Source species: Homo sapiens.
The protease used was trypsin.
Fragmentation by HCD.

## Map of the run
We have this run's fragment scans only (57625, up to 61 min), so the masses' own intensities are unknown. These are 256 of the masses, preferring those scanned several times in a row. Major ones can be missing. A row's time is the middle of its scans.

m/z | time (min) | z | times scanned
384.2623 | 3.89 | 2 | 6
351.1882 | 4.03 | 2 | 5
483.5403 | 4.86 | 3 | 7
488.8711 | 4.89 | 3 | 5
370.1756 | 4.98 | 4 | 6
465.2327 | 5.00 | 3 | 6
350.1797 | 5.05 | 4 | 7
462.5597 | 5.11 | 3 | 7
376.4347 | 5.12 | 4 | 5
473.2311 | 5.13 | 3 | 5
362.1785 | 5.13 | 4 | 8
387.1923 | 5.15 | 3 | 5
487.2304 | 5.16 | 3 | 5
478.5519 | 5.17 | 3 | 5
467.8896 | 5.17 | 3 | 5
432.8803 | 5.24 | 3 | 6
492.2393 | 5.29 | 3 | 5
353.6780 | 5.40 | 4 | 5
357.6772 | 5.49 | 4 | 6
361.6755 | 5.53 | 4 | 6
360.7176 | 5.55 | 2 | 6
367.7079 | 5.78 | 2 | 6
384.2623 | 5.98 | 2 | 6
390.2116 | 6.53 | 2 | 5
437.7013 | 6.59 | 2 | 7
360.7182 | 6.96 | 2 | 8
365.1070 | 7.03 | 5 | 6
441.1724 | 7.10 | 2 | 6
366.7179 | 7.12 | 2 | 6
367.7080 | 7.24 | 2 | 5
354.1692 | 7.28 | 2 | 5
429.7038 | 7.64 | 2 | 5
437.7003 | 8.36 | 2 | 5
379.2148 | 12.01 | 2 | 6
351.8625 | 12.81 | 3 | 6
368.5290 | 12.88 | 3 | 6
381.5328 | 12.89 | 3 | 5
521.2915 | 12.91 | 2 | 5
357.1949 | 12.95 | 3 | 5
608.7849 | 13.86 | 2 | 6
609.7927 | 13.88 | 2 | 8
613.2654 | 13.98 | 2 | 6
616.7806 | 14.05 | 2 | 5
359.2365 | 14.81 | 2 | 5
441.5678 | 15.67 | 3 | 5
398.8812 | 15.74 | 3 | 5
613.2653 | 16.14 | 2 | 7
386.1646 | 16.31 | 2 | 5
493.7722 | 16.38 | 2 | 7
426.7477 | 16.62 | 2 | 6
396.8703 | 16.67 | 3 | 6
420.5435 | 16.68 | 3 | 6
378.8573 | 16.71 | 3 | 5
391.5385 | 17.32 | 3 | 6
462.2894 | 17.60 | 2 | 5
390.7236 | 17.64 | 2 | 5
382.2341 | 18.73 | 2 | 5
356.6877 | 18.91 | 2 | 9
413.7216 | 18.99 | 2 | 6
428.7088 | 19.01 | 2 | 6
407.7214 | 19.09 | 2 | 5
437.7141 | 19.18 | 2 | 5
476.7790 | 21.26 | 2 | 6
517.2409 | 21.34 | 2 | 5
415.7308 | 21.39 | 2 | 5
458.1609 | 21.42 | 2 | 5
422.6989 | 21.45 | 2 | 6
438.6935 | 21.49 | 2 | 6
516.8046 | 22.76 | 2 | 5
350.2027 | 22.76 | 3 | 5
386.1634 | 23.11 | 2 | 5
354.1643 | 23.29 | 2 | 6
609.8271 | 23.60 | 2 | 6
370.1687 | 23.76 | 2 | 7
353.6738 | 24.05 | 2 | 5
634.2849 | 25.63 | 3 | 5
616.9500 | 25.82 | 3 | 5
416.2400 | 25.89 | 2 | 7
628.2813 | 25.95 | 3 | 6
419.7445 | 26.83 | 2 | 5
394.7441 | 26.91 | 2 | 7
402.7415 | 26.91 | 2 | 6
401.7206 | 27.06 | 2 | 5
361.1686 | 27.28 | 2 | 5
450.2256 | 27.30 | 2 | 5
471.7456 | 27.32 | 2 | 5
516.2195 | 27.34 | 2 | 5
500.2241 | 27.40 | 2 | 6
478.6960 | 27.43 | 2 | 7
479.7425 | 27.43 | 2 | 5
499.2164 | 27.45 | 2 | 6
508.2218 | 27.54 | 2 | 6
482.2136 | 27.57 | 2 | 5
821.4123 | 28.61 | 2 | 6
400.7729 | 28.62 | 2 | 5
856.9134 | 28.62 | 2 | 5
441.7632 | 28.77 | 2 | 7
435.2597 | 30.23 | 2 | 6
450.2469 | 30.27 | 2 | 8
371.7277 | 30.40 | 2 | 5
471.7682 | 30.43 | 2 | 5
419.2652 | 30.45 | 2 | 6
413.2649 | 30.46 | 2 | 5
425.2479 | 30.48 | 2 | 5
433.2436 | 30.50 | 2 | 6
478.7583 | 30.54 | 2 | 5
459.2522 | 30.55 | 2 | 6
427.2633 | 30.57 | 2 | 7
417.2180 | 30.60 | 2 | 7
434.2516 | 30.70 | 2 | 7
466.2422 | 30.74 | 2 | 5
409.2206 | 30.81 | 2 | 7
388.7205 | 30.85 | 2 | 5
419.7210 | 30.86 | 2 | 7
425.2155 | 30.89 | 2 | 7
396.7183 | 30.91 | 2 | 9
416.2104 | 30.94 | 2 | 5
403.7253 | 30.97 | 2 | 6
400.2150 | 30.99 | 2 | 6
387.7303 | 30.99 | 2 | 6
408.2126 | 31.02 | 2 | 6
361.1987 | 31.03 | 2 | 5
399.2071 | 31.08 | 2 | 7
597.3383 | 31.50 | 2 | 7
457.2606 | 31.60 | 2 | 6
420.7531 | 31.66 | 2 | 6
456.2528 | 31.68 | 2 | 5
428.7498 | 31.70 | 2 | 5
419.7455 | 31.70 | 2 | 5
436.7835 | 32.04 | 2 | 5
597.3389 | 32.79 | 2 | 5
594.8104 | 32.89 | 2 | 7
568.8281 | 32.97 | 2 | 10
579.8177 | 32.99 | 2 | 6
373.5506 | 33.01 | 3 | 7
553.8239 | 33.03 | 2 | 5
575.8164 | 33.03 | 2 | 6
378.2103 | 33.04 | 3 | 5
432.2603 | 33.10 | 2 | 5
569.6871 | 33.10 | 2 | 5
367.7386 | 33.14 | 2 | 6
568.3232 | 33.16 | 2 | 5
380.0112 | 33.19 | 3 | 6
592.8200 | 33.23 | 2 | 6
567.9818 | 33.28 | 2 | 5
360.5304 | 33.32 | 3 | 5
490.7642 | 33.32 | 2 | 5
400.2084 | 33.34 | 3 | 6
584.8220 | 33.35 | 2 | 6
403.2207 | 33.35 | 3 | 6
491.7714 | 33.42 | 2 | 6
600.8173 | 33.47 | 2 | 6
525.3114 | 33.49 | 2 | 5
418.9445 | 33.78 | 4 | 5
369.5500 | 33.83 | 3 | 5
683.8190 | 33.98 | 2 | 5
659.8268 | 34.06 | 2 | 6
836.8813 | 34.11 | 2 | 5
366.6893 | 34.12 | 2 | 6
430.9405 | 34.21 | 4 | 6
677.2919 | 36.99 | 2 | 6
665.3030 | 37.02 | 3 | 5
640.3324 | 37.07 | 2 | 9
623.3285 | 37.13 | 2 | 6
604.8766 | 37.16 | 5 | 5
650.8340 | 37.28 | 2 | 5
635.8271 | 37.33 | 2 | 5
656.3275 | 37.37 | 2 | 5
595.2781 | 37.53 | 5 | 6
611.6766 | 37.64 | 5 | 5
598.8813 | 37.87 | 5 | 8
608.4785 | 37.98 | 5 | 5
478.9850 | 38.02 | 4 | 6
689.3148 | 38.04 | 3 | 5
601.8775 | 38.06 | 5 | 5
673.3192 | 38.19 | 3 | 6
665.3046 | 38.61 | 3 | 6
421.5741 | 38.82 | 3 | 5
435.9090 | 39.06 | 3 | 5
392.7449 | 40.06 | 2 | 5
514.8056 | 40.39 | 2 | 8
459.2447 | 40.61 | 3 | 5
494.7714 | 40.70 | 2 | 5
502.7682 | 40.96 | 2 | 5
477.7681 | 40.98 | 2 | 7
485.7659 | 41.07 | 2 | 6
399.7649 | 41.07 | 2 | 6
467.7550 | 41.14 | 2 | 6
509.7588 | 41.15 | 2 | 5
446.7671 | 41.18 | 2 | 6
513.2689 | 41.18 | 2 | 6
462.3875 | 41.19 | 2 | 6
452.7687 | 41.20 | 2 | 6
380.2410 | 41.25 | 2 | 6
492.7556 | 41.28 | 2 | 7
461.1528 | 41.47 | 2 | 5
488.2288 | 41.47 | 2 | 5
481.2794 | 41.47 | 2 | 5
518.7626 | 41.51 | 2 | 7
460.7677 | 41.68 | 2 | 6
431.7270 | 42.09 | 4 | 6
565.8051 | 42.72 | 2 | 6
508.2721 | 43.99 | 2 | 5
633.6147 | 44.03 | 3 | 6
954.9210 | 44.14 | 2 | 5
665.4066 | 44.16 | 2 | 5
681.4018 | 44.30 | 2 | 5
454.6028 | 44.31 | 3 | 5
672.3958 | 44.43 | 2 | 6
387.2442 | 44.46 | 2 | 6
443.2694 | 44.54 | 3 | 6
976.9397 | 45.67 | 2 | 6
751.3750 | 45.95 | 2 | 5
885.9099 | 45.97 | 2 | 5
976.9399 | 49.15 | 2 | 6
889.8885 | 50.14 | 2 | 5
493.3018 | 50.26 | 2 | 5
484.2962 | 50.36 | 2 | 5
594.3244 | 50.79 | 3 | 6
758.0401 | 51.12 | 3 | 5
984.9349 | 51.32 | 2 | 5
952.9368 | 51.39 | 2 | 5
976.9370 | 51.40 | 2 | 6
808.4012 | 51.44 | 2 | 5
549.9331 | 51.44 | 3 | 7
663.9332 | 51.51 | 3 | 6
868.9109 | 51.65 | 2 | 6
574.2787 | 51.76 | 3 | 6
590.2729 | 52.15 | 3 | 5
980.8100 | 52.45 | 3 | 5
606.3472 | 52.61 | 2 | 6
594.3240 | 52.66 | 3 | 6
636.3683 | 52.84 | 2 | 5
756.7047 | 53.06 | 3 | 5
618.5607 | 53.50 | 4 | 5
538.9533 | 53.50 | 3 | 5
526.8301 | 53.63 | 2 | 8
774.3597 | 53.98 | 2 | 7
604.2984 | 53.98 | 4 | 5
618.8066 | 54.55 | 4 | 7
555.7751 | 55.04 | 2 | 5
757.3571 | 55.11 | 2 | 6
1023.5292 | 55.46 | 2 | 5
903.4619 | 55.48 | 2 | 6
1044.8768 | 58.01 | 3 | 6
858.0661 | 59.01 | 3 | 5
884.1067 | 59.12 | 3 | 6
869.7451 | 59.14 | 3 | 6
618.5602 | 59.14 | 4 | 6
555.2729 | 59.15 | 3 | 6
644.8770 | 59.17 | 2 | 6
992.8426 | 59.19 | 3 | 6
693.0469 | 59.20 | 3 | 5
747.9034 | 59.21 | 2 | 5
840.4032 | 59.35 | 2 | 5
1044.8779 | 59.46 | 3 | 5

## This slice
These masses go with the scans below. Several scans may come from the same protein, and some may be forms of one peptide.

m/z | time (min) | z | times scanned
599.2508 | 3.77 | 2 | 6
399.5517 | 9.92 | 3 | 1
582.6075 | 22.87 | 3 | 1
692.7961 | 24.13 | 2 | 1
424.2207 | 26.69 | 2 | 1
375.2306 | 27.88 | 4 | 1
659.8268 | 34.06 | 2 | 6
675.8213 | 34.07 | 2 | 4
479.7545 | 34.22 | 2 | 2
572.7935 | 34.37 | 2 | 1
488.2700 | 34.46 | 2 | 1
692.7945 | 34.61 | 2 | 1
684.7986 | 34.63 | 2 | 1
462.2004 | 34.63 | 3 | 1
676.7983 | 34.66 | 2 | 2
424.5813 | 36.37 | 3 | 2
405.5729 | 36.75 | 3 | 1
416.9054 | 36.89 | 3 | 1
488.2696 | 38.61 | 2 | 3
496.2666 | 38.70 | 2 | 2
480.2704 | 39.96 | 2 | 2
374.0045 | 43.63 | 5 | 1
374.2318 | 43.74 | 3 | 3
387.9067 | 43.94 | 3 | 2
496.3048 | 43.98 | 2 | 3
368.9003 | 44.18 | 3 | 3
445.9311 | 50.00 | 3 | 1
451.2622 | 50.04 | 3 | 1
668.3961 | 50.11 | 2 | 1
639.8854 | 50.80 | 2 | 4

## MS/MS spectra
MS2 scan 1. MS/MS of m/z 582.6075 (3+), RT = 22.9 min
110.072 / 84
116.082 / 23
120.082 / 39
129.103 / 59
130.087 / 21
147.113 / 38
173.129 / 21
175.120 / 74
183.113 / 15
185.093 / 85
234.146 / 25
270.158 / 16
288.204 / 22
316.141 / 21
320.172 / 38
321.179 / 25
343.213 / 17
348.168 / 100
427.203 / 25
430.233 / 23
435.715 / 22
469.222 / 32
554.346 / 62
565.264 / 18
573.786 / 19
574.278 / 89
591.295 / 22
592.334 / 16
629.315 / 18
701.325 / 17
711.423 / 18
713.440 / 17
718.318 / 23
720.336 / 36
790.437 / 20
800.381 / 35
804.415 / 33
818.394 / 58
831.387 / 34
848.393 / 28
Proposed peptide: HAK[Carbamidomethyl]EGNGFQEETWR (very low); or H[Carbamidomethyl]AKEGNGFQEETWR (very low); or [Carbamidomethyl]-HAKEGNGFQEETWR (very low)
Identified fragments (top candidate): immonium H = 110.072; immonium F = 120.082; y1+ = 175.120; y4+ = 591.295; y5+ = 720.336; y6+ = 848.393

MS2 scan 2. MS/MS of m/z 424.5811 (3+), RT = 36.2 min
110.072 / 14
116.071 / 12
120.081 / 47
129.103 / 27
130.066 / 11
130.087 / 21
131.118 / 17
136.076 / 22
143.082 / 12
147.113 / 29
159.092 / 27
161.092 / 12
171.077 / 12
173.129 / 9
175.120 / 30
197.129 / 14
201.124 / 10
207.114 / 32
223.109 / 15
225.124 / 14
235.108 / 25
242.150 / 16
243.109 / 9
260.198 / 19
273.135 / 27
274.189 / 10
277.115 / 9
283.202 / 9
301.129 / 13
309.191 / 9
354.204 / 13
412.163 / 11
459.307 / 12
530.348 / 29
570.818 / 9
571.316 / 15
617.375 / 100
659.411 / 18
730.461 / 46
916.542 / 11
Proposed peptide: IQNWLSAK[Carbamidomethyl]VR (fairly high)
Identified fragments: immonium W = 159.092; internal LS-CO = 173.129; y1+ = 175.120; internal LS = 201.124; b2-NH3+ = 225.124; b2+ = 242.150; internal QN = 243.109; internal NW-CO = 273.135; y2+ = 274.189; internal NW = 301.129; y5++ = 309.191; y3+ = 459.307; y4+ = 530.348; y9-H2O++ = 570.818; y9-NH3++ = 571.316; y5+ = 617.375; y6+ = 730.461; y7+ = 916.542

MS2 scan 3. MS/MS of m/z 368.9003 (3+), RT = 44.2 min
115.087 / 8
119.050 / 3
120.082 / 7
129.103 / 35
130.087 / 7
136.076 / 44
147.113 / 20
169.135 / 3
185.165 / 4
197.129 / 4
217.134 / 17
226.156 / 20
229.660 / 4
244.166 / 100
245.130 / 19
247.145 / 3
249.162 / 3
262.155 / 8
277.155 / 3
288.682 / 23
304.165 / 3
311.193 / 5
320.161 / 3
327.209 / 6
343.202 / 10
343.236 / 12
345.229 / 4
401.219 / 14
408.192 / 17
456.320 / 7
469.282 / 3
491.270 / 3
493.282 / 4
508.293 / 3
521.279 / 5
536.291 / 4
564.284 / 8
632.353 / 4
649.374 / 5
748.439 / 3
Proposed peptide: LKPFYLVPK (high)
Identified fragments: immonium F = 120.082; y1-H2O+ = 129.103; y1-NH3+ = 130.087; immonium Y = 136.076; y1+ = 147.113; internal VP-CO = 169.135; internal VP = 197.129; internal PF-CO = 217.134; y2-H2O+ = 226.156; y2+ = 244.166; internal PF = 245.130; internal YL-CO = 249.162; internal YL = 277.155; y3+ = 343.236; internal PFY = 408.192; y4+ = 456.320; b4-NH3+ = 469.282; internal PFYL = 521.279; internal KPFY = 536.291; b5-NH3+ = 632.353; b5+ = 649.374

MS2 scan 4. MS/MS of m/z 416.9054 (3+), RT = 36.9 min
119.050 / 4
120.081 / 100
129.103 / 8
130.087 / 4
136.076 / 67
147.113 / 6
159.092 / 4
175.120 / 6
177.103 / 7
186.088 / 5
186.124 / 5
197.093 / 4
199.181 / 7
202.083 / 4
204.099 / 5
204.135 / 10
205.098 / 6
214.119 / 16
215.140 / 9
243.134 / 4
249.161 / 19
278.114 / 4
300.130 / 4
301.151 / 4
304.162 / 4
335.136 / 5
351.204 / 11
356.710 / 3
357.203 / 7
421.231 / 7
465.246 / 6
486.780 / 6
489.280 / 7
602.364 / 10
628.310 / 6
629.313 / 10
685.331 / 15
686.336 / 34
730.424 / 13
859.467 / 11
Proposed peptide: YLLEQLK[Carbamidomethyl]ER (medium)
Identified fragments: immonium Y = 136.076; y1+ = 175.120; a2+ = 249.161; y2+ = 304.162; y5-H2O++ = 356.710; y5-NH3++ = 357.203; y6-H2O++ = 421.231; y7++ = 486.780; y3+ = 489.280; y4+ = 602.364; y5+ = 730.424; y6+ = 859.467

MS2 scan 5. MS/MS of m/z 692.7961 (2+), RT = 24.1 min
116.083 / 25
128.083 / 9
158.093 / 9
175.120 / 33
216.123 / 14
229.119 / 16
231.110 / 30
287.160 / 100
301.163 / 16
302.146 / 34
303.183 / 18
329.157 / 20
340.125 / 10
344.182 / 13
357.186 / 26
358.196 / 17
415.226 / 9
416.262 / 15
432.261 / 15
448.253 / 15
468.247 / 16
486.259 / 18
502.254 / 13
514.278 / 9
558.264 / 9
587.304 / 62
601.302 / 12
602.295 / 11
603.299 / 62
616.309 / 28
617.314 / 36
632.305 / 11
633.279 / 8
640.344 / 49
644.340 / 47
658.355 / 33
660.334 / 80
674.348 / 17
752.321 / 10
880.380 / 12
Proposed peptide: EGNGFQEETW[Dioxidation]R (very low)
Identified fragments: y1-NH3+ = 158.093; y1+ = 175.120; b4-H2O+ = 340.125; y5+ = 752.321; y6+ = 880.380

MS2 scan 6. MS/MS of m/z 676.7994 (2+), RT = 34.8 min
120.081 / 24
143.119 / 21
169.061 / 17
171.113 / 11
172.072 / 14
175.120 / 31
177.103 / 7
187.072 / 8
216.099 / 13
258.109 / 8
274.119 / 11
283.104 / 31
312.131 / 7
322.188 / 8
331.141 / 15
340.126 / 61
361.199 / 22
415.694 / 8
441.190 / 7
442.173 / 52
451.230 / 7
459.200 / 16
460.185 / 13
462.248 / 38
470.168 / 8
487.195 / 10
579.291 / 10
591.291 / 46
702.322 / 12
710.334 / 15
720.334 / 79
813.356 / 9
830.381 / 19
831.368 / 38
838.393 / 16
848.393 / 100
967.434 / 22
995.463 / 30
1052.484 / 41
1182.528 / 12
Proposed peptide: EGNGFQEETWR (high)
Identified fragments: immonium F = 120.081; b2-H2O+ = 169.061; internal GN = 172.072; y1+ = 175.120; b2+ = 187.072; internal QE = 258.109; b3-H2O+ = 283.104; b4-H2O+ = 340.126; y2+ = 361.199; y6-H2O++ = 415.694; y3+ = 462.248; b5-H2O+ = 487.195; y4+ = 591.291; y5-H2O+ = 702.322; y5+ = 720.334; y6-H2O+ = 830.381; y6-NH3+ = 831.368; y6+ = 848.393; y7+ = 995.463; y8+ = 1052.484

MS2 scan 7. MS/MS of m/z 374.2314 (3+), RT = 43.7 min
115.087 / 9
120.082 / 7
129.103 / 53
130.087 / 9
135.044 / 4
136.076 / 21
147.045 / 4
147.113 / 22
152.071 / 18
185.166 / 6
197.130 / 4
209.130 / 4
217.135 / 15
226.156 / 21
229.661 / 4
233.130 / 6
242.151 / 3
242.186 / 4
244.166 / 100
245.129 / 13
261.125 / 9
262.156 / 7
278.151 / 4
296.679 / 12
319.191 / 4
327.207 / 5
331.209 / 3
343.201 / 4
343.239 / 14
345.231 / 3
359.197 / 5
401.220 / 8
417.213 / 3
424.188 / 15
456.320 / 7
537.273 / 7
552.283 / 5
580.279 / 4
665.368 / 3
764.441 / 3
Against scan 3, the neutral mass is about 15.99 Da heavier. The peaks in common include that scan's y1+, y2+ and y4+. Shifted by that mass: scan 3's b5+ to 665.368.
Proposed peptide: LKP[Oxidation]FYLVPK (medium)
Identified fragments: immonium F = 120.082; y1-H2O+ = 129.103; y1-NH3+ = 130.087; immonium Y = 136.076; y1+ = 147.113; internal VP = 197.130; y2-H2O+ = 226.156; internal P[Oxidation]F-CO = 233.130; internal KP[Oxidation] = 242.151; b2+ = 242.186; y2+ = 244.166; internal P[Oxidation]F = 261.125; internal P[Oxidation]FY = 424.188; y4+ = 456.320; internal P[Oxidation]FYL = 537.273; internal KP[Oxidation]FY = 552.283; b5+ = 665.368

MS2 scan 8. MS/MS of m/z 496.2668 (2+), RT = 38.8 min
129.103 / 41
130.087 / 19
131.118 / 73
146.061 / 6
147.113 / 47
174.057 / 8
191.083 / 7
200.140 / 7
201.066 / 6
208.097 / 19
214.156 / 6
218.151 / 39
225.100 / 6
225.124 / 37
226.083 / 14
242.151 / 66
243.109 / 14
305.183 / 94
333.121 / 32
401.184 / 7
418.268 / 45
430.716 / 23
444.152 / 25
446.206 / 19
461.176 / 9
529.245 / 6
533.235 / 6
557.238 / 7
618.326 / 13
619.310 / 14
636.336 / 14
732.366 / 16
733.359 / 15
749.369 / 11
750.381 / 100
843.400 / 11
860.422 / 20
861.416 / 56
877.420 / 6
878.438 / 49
Proposed peptide: IQNW[Dioxidation]LSAK (fairly high)
Identified fragments: y1-H2O+ = 129.103; y1-NH3+ = 130.087; y1+ = 147.113; y2-H2O+ = 200.140; a2+ = 214.156; y2+ = 218.151; b2-NH3+ = 225.124; b2+ = 242.151; internal QN = 243.109; y3+ = 305.183; internal NW[Dioxidation] = 333.121; y4+ = 418.268; y7-H2O++ = 430.716; internal NW[Dioxidation]L = 446.206; internal QNW[Dioxidation] = 461.176; internal NW[Dioxidation]LS = 533.235; b4-NH3+ = 557.238; y5-H2O+ = 618.326; y5-NH3+ = 619.310; y5+ = 636.336; y6-H2O+ = 732.366; y6-NH3+ = 733.359; y6+ = 750.381; y7-H2O+ = 860.422; y7-NH3+ = 861.416; y7+ = 878.438

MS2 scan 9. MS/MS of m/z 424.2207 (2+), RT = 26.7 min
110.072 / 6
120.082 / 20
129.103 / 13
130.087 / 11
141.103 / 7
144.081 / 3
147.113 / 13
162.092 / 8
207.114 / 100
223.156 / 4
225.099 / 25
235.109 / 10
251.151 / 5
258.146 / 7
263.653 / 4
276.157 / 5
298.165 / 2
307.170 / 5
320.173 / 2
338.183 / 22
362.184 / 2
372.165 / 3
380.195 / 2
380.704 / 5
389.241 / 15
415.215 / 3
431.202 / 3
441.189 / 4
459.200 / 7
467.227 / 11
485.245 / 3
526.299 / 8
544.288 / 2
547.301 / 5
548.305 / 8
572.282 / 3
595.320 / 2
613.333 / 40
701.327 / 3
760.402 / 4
Proposed peptide: SFSHIEK (high)
Identified fragments: immonium H = 110.072; immonium F = 120.082; y1-H2O+ = 129.103; y1-NH3+ = 130.087; y1+ = 147.113; a2+ = 207.114; internal HI-CO = 223.156; internal SH = 225.099; b2+ = 235.109; internal HI = 251.151; y2-H2O+ = 258.146; y4++ = 263.653; y2+ = 276.157; y5-H2O++ = 298.165; y5++ = 307.170; internal SHI-H2O = 320.173; internal SHI = 338.183; internal HIE-H2O = 362.184; internal FSH = 372.165; internal HIE = 380.195; y6++ = 380.704; y3+ = 389.241; parent-H2O++ = 415.215; a4+ = 431.202; b4-H2O+ = 441.189; b4+ = 459.200; internal SHIE = 467.227; y4+ = 526.299; a5+ = 544.288; b5+ = 572.282; y5-H2O+ = 595.320; y5+ = 613.333; b6+ = 701.327; y6+ = 760.402

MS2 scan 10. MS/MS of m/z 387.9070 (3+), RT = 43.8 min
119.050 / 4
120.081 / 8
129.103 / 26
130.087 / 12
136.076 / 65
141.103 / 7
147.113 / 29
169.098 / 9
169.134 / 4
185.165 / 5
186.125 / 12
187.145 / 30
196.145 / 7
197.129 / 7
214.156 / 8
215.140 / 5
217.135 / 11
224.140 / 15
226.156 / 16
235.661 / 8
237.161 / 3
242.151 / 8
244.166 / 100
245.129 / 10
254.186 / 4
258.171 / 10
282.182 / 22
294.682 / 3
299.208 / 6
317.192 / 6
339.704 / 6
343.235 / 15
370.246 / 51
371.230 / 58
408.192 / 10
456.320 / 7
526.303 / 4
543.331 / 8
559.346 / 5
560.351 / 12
Compared with scan 3, this peptide measures about 57.02 Da heavier. Shared peaks include scan 3's y1+, y2+, y3+ and y4+.
Proposed peptide: LK[Carbamidomethyl]PFYLVPK (low); or [Carbamidomethyl]-LKPFYLVPK (very low)
Identified fragments (top candidate): immonium F = 120.081; y1-H2O+ = 129.103; y1-NH3+ = 130.087; immonium Y = 136.076; b2-H2O++ = 141.103; y1+ = 147.113; internal VP-CO = 169.134; internal VP = 197.129; internal PF-CO = 217.135; y2-H2O+ = 226.156; y2+ = 244.166; internal PF = 245.129; b2-NH3+ = 282.182; b2+ = 299.208; y3+ = 343.235; internal PFY = 408.192; y4+ = 456.320; b4-NH3+ = 526.303; b4+ = 543.331

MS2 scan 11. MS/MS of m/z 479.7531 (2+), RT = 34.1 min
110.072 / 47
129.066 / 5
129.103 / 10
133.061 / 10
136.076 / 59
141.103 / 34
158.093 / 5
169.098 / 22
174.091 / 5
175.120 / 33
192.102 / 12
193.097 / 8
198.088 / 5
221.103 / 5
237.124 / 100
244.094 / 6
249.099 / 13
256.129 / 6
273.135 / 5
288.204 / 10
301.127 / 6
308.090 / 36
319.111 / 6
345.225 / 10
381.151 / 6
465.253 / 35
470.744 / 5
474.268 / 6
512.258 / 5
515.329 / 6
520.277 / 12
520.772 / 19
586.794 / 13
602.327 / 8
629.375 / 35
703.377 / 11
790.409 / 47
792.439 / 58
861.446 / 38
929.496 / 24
Proposed peptide: PASTQEGLR (high)
Identified fragments: a2+ = 141.103; y1-NH3+ = 158.093; b2+ = 169.098; y1+ = 175.120; b3+ = 256.129; y2+ = 288.204; y3+ = 345.225; parent-H2O++ = 470.744; y4+ = 474.268; y5+ = 602.327; y6+ = 703.377; y7+ = 790.409; y8+ = 861.446

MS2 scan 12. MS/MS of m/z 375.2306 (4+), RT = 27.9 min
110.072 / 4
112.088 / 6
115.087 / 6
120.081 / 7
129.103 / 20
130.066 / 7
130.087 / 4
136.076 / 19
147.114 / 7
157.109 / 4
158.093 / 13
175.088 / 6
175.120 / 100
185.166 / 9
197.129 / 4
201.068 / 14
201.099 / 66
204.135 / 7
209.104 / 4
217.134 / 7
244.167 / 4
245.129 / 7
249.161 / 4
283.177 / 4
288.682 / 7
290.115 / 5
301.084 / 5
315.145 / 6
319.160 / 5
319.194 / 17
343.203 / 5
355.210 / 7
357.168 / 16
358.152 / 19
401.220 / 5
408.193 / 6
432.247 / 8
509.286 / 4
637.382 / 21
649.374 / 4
Proposed peptide: LKPFYLVPK[Carbamidomethyl]HAK (low)
Identified fragments: immonium H = 110.072; immonium F = 120.081; y1-H2O+ = 129.103; y1-NH3+ = 130.087; immonium Y = 136.076; y1+ = 147.114; y5++ = 319.194; y3+ = 355.210; y5+ = 637.382; b5+ = 649.374

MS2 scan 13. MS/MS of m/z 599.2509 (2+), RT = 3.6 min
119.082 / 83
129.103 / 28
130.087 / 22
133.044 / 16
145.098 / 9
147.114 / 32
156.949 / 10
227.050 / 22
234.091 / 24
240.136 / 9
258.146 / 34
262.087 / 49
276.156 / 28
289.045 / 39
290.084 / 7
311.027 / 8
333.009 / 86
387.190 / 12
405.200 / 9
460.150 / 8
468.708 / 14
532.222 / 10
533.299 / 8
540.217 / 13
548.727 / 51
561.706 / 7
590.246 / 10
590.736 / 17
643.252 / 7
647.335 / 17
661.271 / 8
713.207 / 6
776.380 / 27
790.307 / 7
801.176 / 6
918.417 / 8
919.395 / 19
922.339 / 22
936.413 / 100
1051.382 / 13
Proposed peptide: TC[Carbamidomethyl]C[Carbamidomethyl]ENKEEK (high)
Identified fragments: y1-H2O+ = 129.103; y1-NH3+ = 130.087; immonium C(cam) = 133.044; y1+ = 147.114; a2+ = 234.091; y2-H2O+ = 258.146; b2+ = 262.087; y2+ = 276.156; internal C[Carbamidomethyl]E = 290.084; y3-H2O+ = 387.190; y3+ = 405.200; y7++ = 468.708; internal C[Carbamidomethyl]ENK = 532.222; y4+ = 533.299; y8-NH3++ = 540.217; y8++ = 548.727; parent-H2O++ = 590.246; parent-NH3++ = 590.736; y5+ = 647.335; y6+ = 776.380; y7-H2O+ = 918.417; y7-NH3+ = 919.395; b7+ = 922.339; y7+ = 936.413; b8+ = 1051.382

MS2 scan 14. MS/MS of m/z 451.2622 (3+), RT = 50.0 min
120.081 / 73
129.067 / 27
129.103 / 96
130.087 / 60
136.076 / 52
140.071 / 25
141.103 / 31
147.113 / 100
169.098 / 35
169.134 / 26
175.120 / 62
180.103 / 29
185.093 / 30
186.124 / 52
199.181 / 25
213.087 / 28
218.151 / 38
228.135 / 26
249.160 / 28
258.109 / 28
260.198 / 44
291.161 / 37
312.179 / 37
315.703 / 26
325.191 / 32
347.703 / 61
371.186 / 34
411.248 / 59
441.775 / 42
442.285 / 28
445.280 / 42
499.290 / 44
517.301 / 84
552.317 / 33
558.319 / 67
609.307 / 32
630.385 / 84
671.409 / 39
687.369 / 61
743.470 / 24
Proposed peptide: [Carbamidomethyl]-LM[Oxidation]KYLLEQLK (low); or LM[Oxidation]K[Carbamidomethyl]YLLEQLK (very low)
Identified fragments (top candidate): y1-H2O+ = 129.103; y1-NH3+ = 130.087; immonium Y = 136.076; y1+ = 147.113; y2+ = 260.198; y4-H2O+ = 499.290; y4+ = 517.301; b4+ = 609.307; y5+ = 630.385; y6+ = 743.470

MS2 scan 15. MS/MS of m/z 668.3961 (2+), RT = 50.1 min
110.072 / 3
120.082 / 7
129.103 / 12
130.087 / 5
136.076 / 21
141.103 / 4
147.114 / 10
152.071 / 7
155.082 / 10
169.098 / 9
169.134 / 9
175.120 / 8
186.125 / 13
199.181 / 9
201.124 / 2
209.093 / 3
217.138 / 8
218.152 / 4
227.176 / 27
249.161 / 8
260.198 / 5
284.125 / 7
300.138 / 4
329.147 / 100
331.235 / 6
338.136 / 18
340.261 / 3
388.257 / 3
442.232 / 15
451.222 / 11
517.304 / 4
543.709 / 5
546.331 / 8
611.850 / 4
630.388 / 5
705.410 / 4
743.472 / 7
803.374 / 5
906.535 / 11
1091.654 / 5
Proposed peptide: LMK[Carbamidomethyl]YLLEQLK (fairly high)
Identified fragments: y1-H2O+ = 129.103; y1-NH3+ = 130.087; immonium Y = 136.076; y1+ = 147.114; a2+ = 217.138; y2+ = 260.198; y3+ = 388.257; y4+ = 517.304; y8++ = 546.331; y9++ = 611.850; y5+ = 630.388; y6+ = 743.472; y7+ = 906.535; y8+ = 1091.654

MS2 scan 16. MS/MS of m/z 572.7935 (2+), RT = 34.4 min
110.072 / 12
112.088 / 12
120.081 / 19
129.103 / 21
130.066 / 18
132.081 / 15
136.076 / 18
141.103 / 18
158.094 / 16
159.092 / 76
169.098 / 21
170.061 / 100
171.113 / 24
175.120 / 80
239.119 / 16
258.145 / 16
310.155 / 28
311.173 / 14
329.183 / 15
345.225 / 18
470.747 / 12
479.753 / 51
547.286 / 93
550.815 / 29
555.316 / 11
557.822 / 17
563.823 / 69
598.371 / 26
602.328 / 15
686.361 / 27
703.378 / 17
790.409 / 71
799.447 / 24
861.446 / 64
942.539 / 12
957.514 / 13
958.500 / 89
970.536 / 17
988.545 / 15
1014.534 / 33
Against scan 11, the neutral mass is about 186.08 Da heavier. Shared peaks include that scan's y1+, y3+, y5+, y6+, y7+ and y8+.
Proposed peptide: WPASTQEGLR (high)
Identified fragments: immonium R-NH3 = 112.088; internal PA-CO = 141.103; y1-NH3+ = 158.094; immonium W = 159.092; internal PA = 169.098; internal GL = 171.113; y1+ = 175.120; y3+ = 345.225; y9-H2O++ = 470.747; y9++ = 479.753; y5+ = 602.328; y6+ = 703.378; y7+ = 790.409; y8+ = 861.446; y9+ = 958.500

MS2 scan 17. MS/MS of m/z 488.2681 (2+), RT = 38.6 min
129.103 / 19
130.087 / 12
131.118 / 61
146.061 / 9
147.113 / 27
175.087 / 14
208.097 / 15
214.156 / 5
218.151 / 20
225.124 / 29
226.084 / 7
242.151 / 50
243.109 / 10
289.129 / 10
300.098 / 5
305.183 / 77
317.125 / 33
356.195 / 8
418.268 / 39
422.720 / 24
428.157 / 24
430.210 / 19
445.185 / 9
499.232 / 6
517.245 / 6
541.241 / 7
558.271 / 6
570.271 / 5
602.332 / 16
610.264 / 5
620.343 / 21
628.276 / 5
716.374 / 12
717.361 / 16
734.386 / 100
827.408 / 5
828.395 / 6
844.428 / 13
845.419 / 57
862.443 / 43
Compared with scan 8, the neutral mass is about 16.00 Da lighter. Recurring here: that scan's b2+, y1+, y2+, y3+ and y4+. Shifted by that mass: scan 8's y5+ to 620.343, y6+ to 734.386, y7+ to 862.443.
Proposed peptide: IQNW[Oxidation]LSAK (fairly high)
Identified fragments: y1-H2O+ = 129.103; y1-NH3+ = 130.087; y1+ = 147.113; a2+ = 214.156; y2+ = 218.151; b2-NH3+ = 225.124; b2+ = 242.151; internal QN = 243.109; internal NW[Oxidation]-CO = 289.129; y3+ = 305.183; internal NW[Oxidation] = 317.125; b3+ = 356.195; y4+ = 418.268; y7-H2O++ = 422.720; internal NW[Oxidation]L = 430.210; internal QNW[Oxidation] = 445.185; internal NW[Oxidation]LS = 517.245; b4-NH3+ = 541.241; b4+ = 558.271; y5-H2O+ = 602.332; y5+ = 620.343; y6-H2O+ = 716.374; y6-NH3+ = 717.361; y6+ = 734.386; y7-H2O+ = 844.428; y7-NH3+ = 845.419; y7+ = 862.443

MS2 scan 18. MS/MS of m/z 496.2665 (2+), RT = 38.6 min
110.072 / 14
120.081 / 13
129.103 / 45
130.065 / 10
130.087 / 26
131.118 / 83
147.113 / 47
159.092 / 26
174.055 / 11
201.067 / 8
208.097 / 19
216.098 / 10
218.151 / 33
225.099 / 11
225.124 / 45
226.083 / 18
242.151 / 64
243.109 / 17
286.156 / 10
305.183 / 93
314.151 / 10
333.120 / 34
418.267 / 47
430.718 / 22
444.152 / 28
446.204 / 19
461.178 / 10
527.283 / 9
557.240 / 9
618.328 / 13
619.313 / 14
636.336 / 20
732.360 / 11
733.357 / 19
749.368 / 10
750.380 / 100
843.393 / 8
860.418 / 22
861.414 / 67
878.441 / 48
The same precursor as scan 8 and at about the same time. Shared peaks include that scan's b2+, y1+, y2+, y3+, y4+, y5+, y6+ and y7+.
Proposed peptide: IQNW[Dioxidation]LSAK (fairly high)
Identified fragments: y1-H2O+ = 129.103; y1-NH3+ = 130.087; y1+ = 147.113; immonium W = 159.092; y2+ = 218.151; b2-NH3+ = 225.124; b2+ = 242.151; internal QN = 243.109; y3+ = 305.183; internal NW[Dioxidation] = 333.120; y4+ = 418.267; y7-H2O++ = 430.718; internal NW[Dioxidation]L = 446.204; internal QNW[Dioxidation] = 461.178; b4-NH3+ = 557.240; y5-H2O+ = 618.328; y5-NH3+ = 619.313; y5+ = 636.336; y6-NH3+ = 733.357; y6+ = 750.380; y7-NH3+ = 861.414; y7+ = 878.441

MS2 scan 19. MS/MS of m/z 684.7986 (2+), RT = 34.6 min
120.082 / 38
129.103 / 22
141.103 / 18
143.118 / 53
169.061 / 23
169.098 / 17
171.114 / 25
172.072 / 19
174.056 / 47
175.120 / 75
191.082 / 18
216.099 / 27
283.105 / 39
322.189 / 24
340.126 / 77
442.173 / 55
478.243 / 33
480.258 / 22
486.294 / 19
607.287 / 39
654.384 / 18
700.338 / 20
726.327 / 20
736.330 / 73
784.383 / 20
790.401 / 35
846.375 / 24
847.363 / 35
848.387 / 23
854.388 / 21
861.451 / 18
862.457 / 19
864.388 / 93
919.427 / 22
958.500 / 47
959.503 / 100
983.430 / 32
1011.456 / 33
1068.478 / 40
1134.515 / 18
Relative to scan 6, the neutral mass is about 16.00 Da heavier. Shared peaks include that scan's y1+. Shifted by that mass: scan 6's y3+ to 478.243, y4+ to 607.287, y5+ to 736.330, y6+ to 864.388, y7+ to 1011.456.
Proposed peptide: EGNGFQEETW[Oxidation]R (medium)
Identified fragments: immonium F = 120.082; b2-H2O+ = 169.061; internal GN = 172.072; y1+ = 175.120; b3-H2O+ = 283.105; b4-H2O+ = 340.126; y3+ = 478.243; y4+ = 607.287; y5+ = 736.330; y6-H2O+ = 846.375; y6-NH3+ = 847.363; y6+ = 864.388; y7+ = 1011.456; y8+ = 1068.478

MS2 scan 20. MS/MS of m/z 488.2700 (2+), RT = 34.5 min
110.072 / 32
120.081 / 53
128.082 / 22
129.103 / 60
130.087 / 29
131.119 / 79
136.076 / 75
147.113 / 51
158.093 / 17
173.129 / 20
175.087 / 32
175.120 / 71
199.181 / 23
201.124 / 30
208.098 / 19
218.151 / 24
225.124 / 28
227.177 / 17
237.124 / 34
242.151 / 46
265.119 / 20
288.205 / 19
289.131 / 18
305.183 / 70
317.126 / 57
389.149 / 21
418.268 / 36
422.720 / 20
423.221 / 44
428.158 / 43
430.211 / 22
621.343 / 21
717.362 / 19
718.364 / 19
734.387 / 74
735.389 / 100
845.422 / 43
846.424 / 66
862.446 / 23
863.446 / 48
Same precursor as scan 17, but 4 min earlier. Recurring here: scan 17's b2+, y1+, y2+, y3+, y4+, y6+ and y7+.
Proposed peptide: IQNW[Oxidation]LSAK (medium)
Identified fragments: y1-H2O+ = 129.103; y1-NH3+ = 130.087; y1+ = 147.113; y2-NH3+ = 201.124; y2+ = 218.151; b2-NH3+ = 225.124; b2+ = 242.151; y3+ = 305.183; y4+ = 418.268; y7-H2O++ = 422.720; internal NW[Oxidation]L = 430.211; y6-NH3+ = 717.362; y6+ = 734.387; y7-NH3+ = 845.422; y7+ = 862.446

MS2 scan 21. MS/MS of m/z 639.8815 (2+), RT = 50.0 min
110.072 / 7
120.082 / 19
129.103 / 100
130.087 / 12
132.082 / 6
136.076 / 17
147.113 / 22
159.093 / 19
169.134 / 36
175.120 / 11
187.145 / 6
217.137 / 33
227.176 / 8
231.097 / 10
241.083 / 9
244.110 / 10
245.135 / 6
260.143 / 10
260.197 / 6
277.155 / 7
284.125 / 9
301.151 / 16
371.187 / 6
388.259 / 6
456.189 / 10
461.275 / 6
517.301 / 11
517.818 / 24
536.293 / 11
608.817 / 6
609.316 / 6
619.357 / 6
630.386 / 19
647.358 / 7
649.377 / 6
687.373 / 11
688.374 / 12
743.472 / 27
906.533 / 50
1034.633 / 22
Compared with scan 15, this peptide measures about 57.03 Da lighter. Recurring here: that scan's y1+, y2+, y3+, y4+, y5+, y6+ and y7+. Shifted by that mass, divided by the ion's charge: scan 15's y8+ to 1034.633, y8++ to 517.818.
Proposed peptide: LMKYLLEQLK (high)
Identified fragments: y1-H2O+ = 129.103; y1-NH3+ = 130.087; immonium Y = 136.076; y1+ = 147.113; a2+ = 217.137; internal LL = 227.176; b2+ = 245.135; internal MK = 260.143; y2+ = 260.197; internal YL = 277.155; y3+ = 388.259; y4+ = 517.301; y8++ = 517.818; b4+ = 536.293; y5+ = 630.386; b5+ = 649.377; y6+ = 743.472; y7+ = 906.533; y8+ = 1034.633

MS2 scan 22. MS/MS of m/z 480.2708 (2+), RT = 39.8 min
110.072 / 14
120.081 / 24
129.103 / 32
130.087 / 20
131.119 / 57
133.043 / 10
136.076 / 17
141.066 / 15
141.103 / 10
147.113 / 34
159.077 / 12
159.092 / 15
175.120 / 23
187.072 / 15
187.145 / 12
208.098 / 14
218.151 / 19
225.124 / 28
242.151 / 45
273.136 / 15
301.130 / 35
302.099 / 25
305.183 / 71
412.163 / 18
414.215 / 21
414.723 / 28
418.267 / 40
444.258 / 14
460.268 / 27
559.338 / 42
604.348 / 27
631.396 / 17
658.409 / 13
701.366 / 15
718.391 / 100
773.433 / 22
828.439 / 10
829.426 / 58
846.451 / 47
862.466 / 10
Relative to scan 17, this peptide measures about 15.99 Da lighter. Recurring here: that scan's b2+, y1+, y2+, y3+ and y4+. Shifted by that mass: scan 17's y5+ to 604.348, y6+ to 718.391, y7+ to 846.451.
Proposed peptide: IQNWLSAK (high)
Identified fragments: y1-H2O+ = 129.103; y1-NH3+ = 130.087; internal SA-H2O = 141.066; y1+ = 147.113; internal SA = 159.077; immonium W = 159.092; y2+ = 218.151; b2-NH3+ = 225.124; b2+ = 242.151; internal NW-CO = 273.136; internal NW = 301.130; y3+ = 305.183; internal NWL = 414.215; y7-H2O++ = 414.723; y4+ = 418.267; y5+ = 604.348; y6-NH3+ = 701.366; y6+ = 718.391; y7-H2O+ = 828.439; y7-NH3+ = 829.426; y7+ = 846.451

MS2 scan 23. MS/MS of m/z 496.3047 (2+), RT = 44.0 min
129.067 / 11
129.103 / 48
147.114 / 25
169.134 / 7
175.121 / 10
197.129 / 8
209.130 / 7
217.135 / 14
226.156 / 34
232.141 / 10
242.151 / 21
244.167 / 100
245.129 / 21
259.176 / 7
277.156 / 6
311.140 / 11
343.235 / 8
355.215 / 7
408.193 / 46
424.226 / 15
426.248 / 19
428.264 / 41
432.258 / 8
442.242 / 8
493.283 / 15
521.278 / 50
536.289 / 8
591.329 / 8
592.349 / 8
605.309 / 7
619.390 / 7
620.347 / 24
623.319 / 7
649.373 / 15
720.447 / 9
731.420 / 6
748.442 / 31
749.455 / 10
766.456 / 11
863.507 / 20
Relative to scan 3, the neutral mass is about 113.08 Da lighter. Recurring here: that scan's y1+, y2+ and y3+. Moved by the same mass: scan 3's b5+ to 536.289 (b4+ here).
Proposed peptide: KPFYLVPK (high)
Identified fragments: y1-H2O+ = 129.103; y1+ = 147.114; b2-NH3+ = 209.130; b2+ = 226.156; y2+ = 244.167; y3+ = 343.235; b3-H2O+ = 355.215; internal PFY = 408.193; internal FYL = 424.226; y7++ = 432.258; internal PFYL = 521.278; b4+ = 536.289; y5+ = 619.390; internal PFYLV = 620.347; b5+ = 649.373; a6+ = 720.447; b6-NH3+ = 731.420; b6+ = 748.442; y6+ = 766.456; y7+ = 863.507

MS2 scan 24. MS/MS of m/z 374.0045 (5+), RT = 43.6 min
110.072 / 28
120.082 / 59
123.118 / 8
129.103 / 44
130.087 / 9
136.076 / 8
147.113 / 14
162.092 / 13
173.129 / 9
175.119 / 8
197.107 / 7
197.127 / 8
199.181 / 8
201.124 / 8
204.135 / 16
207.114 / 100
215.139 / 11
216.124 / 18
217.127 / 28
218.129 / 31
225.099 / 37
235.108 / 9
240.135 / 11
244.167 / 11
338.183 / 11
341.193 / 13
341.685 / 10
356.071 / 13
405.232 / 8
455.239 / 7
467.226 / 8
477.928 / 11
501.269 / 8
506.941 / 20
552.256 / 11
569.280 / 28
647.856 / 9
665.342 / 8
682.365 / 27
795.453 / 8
Proposed peptide: LSFSHIEKEILNNHGK (high)
Identified fragments: immonium H = 110.072; immonium F = 120.082; y1-H2O+ = 129.103; y1-NH3+ = 130.087; y1+ = 147.113; a2+ = 173.129; b2+ = 201.124; y2+ = 204.135; internal SF-CO = 207.114; internal SH = 225.099; internal SF = 235.108; internal SHI = 338.183; y3+ = 341.193; y6++ = 341.685; y4+ = 455.239; internal SHIE = 467.226; y12+++ = 477.928; y13+++ = 506.941; y5-NH3+ = 552.256; y5+ = 569.280; y11++ = 647.856; y6-NH3+ = 665.342; y6+ = 682.365; y7+ = 795.453

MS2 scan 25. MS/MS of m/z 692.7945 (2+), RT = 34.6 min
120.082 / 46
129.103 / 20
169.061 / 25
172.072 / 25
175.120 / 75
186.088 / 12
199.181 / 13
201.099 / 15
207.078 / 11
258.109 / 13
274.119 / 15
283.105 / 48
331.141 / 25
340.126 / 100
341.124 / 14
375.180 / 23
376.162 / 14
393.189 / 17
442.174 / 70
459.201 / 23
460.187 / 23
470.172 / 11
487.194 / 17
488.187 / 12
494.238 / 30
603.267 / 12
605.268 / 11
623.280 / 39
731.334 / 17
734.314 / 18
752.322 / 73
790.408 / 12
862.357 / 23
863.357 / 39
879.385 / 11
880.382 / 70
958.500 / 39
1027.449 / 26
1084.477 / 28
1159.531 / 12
Compared with scan 6, the neutral mass is about 31.99 Da heavier. The peaks in common include scan 6's y1+. Shifted by that mass: scan 6's y2+ to 393.189, y3+ to 494.238, y4+ to 623.280, y5+ to 752.322, y6+ to 880.382.
Proposed peptide: EGNGFQEETW[Dioxidation]R (fairly high)
Identified fragments: immonium F = 120.082; b2-H2O+ = 169.061; internal GN = 172.072; y1+ = 175.120; internal QE = 258.109; b3-H2O+ = 283.105; b4-H2O+ = 340.126; y2-H2O+ = 375.180; y2-NH3+ = 376.162; y2+ = 393.189; b5-H2O+ = 487.194; y3+ = 494.238; y4-H2O+ = 605.268; y4+ = 623.280; y5-H2O+ = 734.314; y5+ = 752.322; y6-NH3+ = 863.357; y6+ = 880.382; y7+ = 1027.449; y8+ = 1084.477

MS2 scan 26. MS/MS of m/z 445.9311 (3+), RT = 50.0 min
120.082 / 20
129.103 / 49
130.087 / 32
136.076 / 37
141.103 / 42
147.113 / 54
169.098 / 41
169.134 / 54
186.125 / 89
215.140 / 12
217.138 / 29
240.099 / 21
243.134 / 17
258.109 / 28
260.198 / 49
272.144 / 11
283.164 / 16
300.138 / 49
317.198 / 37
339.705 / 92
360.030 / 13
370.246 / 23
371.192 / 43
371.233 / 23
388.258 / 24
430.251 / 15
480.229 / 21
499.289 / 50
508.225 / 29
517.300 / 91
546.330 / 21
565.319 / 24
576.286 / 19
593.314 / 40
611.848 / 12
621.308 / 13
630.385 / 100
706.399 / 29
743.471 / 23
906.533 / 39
Same neutral mass as scan 15, at another charge and at about the same time. Shared peaks include that scan's y2+, y3+, y4+, y5+, y6+, y7+, y8++ and y9++.
Proposed peptide: LMK[Carbamidomethyl]YLLEQLK (fairly high)
Identified fragments: y1-H2O+ = 129.103; y1-NH3+ = 130.087; immonium Y = 136.076; y1+ = 147.113; internal LE-CO = 215.140; a2+ = 217.138; internal EQ-H2O = 240.099; internal LE = 243.134; internal EQ = 258.109; y2+ = 260.198; y3-H2O+ = 370.246; internal LEQ = 371.192; y3-NH3+ = 371.233; y3+ = 388.258; b3+ = 430.251; internal MK[Carbamidomethyl]Y = 480.229; y4-H2O+ = 499.289; y4+ = 517.300; y8++ = 546.330; a4+ = 565.319; b4-NH3+ = 576.286; b4+ = 593.314; y9++ = 611.848; y5+ = 630.385; b5+ = 706.399; y6+ = 743.471; y7+ = 906.533

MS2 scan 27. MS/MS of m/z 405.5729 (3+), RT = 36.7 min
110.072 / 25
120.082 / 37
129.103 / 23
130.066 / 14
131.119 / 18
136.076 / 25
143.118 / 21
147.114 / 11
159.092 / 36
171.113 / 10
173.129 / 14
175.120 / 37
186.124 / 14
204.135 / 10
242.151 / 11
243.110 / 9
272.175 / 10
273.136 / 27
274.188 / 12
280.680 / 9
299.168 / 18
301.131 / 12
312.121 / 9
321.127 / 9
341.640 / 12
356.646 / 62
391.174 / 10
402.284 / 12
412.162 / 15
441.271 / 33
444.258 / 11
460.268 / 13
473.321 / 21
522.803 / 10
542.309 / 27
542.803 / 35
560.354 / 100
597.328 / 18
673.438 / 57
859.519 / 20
Relative to scan 2, this peptide measures about 57.02 Da lighter. The peaks in common include scan 2's b2+, y1+ and y2+. Moved by the same mass, divided by the ion's charge: that scan's y3+ to 402.284, y4+ to 473.321, y5+ to 560.354, y5++ to 280.680, y6+ to 673.438.
Proposed peptide: IQNWLSAKVR (high)
Identified fragments: immonium W = 159.092; y1+ = 175.120; b2+ = 242.151; internal QN = 243.110; internal NW-CO = 273.136; y2+ = 274.188; y5++ = 280.680; internal NW = 301.131; y3+ = 402.284; y4+ = 473.321; y9-H2O++ = 542.309; y9-NH3++ = 542.803; y5+ = 560.354; y6+ = 673.438; y7+ = 859.519

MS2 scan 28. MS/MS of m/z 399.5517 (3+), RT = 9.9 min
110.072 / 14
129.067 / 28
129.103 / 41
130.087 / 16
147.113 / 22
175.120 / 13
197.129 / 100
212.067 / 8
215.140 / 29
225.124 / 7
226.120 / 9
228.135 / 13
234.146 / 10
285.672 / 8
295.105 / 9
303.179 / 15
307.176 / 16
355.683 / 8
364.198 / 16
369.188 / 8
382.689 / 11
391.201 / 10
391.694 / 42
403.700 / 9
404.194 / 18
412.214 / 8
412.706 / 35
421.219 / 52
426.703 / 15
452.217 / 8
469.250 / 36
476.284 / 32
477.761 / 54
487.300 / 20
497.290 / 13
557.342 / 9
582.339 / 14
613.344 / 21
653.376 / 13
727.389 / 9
Proposed peptide: EILNNHGK[Carbamidomethyl]SK (medium)
Identified fragments: immonium H = 110.072; y1-H2O+ = 129.103; y1-NH3+ = 130.087; y1+ = 147.113; a2+ = 215.140; b2-H2O+ = 225.124; internal LN = 228.135; y2+ = 234.146; y5++ = 307.176; y6-NH3++ = 355.683; y6++ = 364.198; y7-H2O++ = 412.214; y7-NH3++ = 412.706; y7++ = 421.219; y8-NH3++ = 469.250; y4+ = 476.284; y8++ = 477.761; y5+ = 613.344; y6+ = 727.389

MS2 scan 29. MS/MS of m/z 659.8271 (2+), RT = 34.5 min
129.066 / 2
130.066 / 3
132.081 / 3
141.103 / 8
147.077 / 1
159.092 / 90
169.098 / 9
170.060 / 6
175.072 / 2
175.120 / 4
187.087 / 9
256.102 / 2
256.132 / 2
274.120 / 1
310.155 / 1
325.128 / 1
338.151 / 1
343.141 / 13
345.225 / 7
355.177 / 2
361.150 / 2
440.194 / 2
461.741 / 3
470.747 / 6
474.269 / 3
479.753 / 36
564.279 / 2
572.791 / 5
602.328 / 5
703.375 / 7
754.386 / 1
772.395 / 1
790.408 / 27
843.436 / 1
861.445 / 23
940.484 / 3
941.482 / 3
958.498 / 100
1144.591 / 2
Against scan 16, the neutral mass is about 174.07 Da heavier. The peaks in common include that scan's y1+, y3+, y5+, y6+, y7+, y8+, y9+ and y9++.
Proposed peptide: SSWPASTQEGLR (high)
Identified fragments: internal PA-CO = 141.103; a2+ = 147.077; immonium W = 159.092; internal PA = 169.098; b2+ = 175.072; y1+ = 175.120; internal PAS = 256.132; internal SW = 274.120; b3-H2O+ = 343.141; y3+ = 345.225; internal WPA = 355.177; b3+ = 361.150; b4-H2O+ = 440.194; y9-H2O++ = 470.747; y4+ = 474.269; y9++ = 479.753; y10-NH3++ = 564.279; y10++ = 572.791; y5+ = 602.328; y6+ = 703.375; y7-H2O+ = 772.395; y7+ = 790.408; y8-H2O+ = 843.436; y8+ = 861.445; y9-H2O+ = 940.484; y9-H2O+ isotope = 941.482; y9+ = 958.498

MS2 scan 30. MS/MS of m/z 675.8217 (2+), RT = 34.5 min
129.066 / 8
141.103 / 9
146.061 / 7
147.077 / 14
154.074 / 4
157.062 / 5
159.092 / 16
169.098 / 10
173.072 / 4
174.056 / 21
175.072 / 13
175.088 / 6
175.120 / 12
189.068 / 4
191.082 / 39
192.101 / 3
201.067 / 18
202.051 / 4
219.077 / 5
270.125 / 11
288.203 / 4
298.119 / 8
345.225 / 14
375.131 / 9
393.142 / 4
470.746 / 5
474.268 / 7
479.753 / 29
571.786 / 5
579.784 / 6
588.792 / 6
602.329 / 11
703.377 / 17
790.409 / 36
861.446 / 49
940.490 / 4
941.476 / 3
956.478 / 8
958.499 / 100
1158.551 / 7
Relative to scan 29, the neutral mass is about 31.99 Da heavier. Recurring here: scan 29's y3+, y4+, y5+, y6+, y7+, y8+, y9+ and y9++. Shifted by that mass, divided by the ion's charge: scan 29's b3+ to 393.142, y10++ to 588.792.
Proposed peptide: SSW[Dioxidation]PASTQEGLR (fairly high)
Identified fragments: internal PA-CO = 141.103; a2+ = 147.077; b2-H2O+ = 157.062; immonium W = 159.092; internal PA = 169.098; b2+ = 175.072; y1+ = 175.120; y2+ = 288.203; y3+ = 345.225; b3-H2O+ = 375.131; b3+ = 393.142; y9-H2O++ = 470.746; y4+ = 474.268; y9++ = 479.753; y10-H2O++ = 579.784; y10++ = 588.792; y5+ = 602.329; y6+ = 703.377; y7+ = 790.409; y8+ = 861.446; y9-H2O+ = 940.490; y9-NH3+ = 941.476; y9+ = 958.499; y10-H2O+ = 1158.551

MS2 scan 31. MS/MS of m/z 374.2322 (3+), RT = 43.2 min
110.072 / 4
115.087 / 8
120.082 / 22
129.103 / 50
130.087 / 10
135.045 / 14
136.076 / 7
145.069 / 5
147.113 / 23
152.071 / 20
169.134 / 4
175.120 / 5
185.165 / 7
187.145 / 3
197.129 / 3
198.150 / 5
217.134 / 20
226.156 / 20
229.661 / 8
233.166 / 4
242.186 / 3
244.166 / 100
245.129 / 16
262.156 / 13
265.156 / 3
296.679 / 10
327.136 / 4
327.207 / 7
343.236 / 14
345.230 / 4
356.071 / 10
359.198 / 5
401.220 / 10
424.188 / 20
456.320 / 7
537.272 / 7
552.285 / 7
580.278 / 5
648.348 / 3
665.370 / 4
Relative to scan 3, this peptide measures about 16.00 Da heavier. Recurring here: scan 3's y1+, y2+, y3+ and y4+. Shifted by that mass: scan 3's b5+ to 665.370.
Proposed peptide: LKP[Oxidation]FYLVPK (medium)
Identified fragments: immonium F = 120.082; y1-H2O+ = 129.103; y1-NH3+ = 130.087; immonium Y = 136.076; y1+ = 147.113; y2-H2O+ = 226.156; b2+ = 242.186; y2+ = 244.166; y3+ = 343.236; internal P[Oxidation]FY = 424.188; y4+ = 456.320; internal P[Oxidation]FYL = 537.272; internal KP[Oxidation]FY = 552.285; b5-NH3+ = 648.348; b5+ = 665.370

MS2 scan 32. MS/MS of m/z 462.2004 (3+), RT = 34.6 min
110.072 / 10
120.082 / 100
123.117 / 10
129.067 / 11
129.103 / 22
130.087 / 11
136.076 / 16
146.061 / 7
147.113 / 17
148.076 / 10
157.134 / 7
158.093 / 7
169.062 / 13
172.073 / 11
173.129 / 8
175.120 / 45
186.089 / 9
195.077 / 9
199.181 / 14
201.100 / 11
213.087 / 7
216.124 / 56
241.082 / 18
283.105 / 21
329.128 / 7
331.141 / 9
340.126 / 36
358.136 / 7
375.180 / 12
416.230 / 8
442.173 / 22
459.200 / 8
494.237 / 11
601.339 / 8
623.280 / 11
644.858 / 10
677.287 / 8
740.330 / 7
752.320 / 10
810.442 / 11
The same neutral mass as scan 25, at another charge and at about the same time. Shared peaks include that scan's y1+, y3+, y4+ and y5+.
Proposed peptide: EGNGFQEETW[Dioxidation]R (fairly high)
Identified fragments: immonium F = 120.082; y1-NH3+ = 158.093; b2-H2O+ = 169.062; internal GN = 172.073; y1+ = 175.120; b3-H2O+ = 283.105; b4-H2O+ = 340.126; b4+ = 358.136; y2-H2O+ = 375.180; y3+ = 494.237; y4+ = 623.280; y5+ = 752.320

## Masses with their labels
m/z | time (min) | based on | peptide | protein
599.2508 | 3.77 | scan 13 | TC[Carbamidomethyl]C[Carbamidomethyl]ENKEEK | CGAS
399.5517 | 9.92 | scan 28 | EILNNHGK[Carbamidomethyl]SK (uncertain) | CGAS, if the peptide is right
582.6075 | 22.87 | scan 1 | HAK[Carbamidomethyl]EGNGFQEETWR (only a guess) | CGAS, if the peptide is right
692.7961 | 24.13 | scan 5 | EGNGFQEETW[Dioxidation]R (only a guess) | CGAS, if the peptide is right
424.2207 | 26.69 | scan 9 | SFSHIEK | CGAS
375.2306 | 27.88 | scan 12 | LKPFYLVPK[Carbamidomethyl]HAK (only a guess) | CGAS, if the peptide is right
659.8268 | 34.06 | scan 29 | SSWPASTQEGLR | CGAS
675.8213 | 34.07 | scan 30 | SSW[Dioxidation]PASTQEGLR | CGAS
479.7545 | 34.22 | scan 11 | PASTQEGLR | CGAS
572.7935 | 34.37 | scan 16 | WPASTQEGLR | CGAS
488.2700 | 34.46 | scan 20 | IQNW[Oxidation]LSAK (uncertain) | CGAS, if the peptide is right
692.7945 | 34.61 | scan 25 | EGNGFQEETW[Dioxidation]R | CGAS
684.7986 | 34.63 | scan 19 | EGNGFQEETW[Oxidation]R (uncertain) | CGAS, if the peptide is right
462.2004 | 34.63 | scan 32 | EGNGFQEETW[Dioxidation]R | CGAS
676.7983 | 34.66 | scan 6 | EGNGFQEETWR | CGAS
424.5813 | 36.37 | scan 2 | IQNWLSAK[Carbamidomethyl]VR | CGAS
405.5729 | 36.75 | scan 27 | IQNWLSAKVR | CGAS
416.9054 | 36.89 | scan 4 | YLLEQLK[Carbamidomethyl]ER (uncertain) | CGAS, if the peptide is right
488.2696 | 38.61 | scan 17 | IQNW[Oxidation]LSAK | CGAS
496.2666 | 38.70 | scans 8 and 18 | IQNW[Dioxidation]LSAK | CGAS
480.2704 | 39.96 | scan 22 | IQNWLSAK | CGAS
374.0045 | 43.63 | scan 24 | LSFSHIEKEILNNHGK | CGAS
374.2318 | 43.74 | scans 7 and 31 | LKP[Oxidation]FYLVPK (uncertain) | CGAS, if the peptide is right
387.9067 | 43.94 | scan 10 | LK[Carbamidomethyl]PFYLVPK (uncertain) | CGAS, if the peptide is right
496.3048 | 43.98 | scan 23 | KPFYLVPK | CGAS
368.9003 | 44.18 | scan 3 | LKPFYLVPK | CGAS
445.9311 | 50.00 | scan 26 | LMK[Carbamidomethyl]YLLEQLK | CGAS
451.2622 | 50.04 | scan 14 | [Carbamidomethyl]-LM[Oxidation]KYLLEQLK (only a guess) | CGAS, if the peptide is right
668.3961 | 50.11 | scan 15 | LMK[Carbamidomethyl]YLLEQLK | CGAS
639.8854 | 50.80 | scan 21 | LMKYLLEQLK | CGAS

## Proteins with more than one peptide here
- Scans 2, 3, 6, 8, 9, 11, 13, 15, 16, 17, 18, 21, 22, 23, 24, 25, 26, 27, 29, 30 and 32: 12 peptides of Cyclic GMP-AMP synthase (CGAS, Q8N884). These scans cover residues 328-349, 354-362, 366-392, 395-403 and 412-421 of its 522 residues. Scans 1, 4, 5, 7, 10, 12, 14, 19, 20, 28 and 31 may belong here too.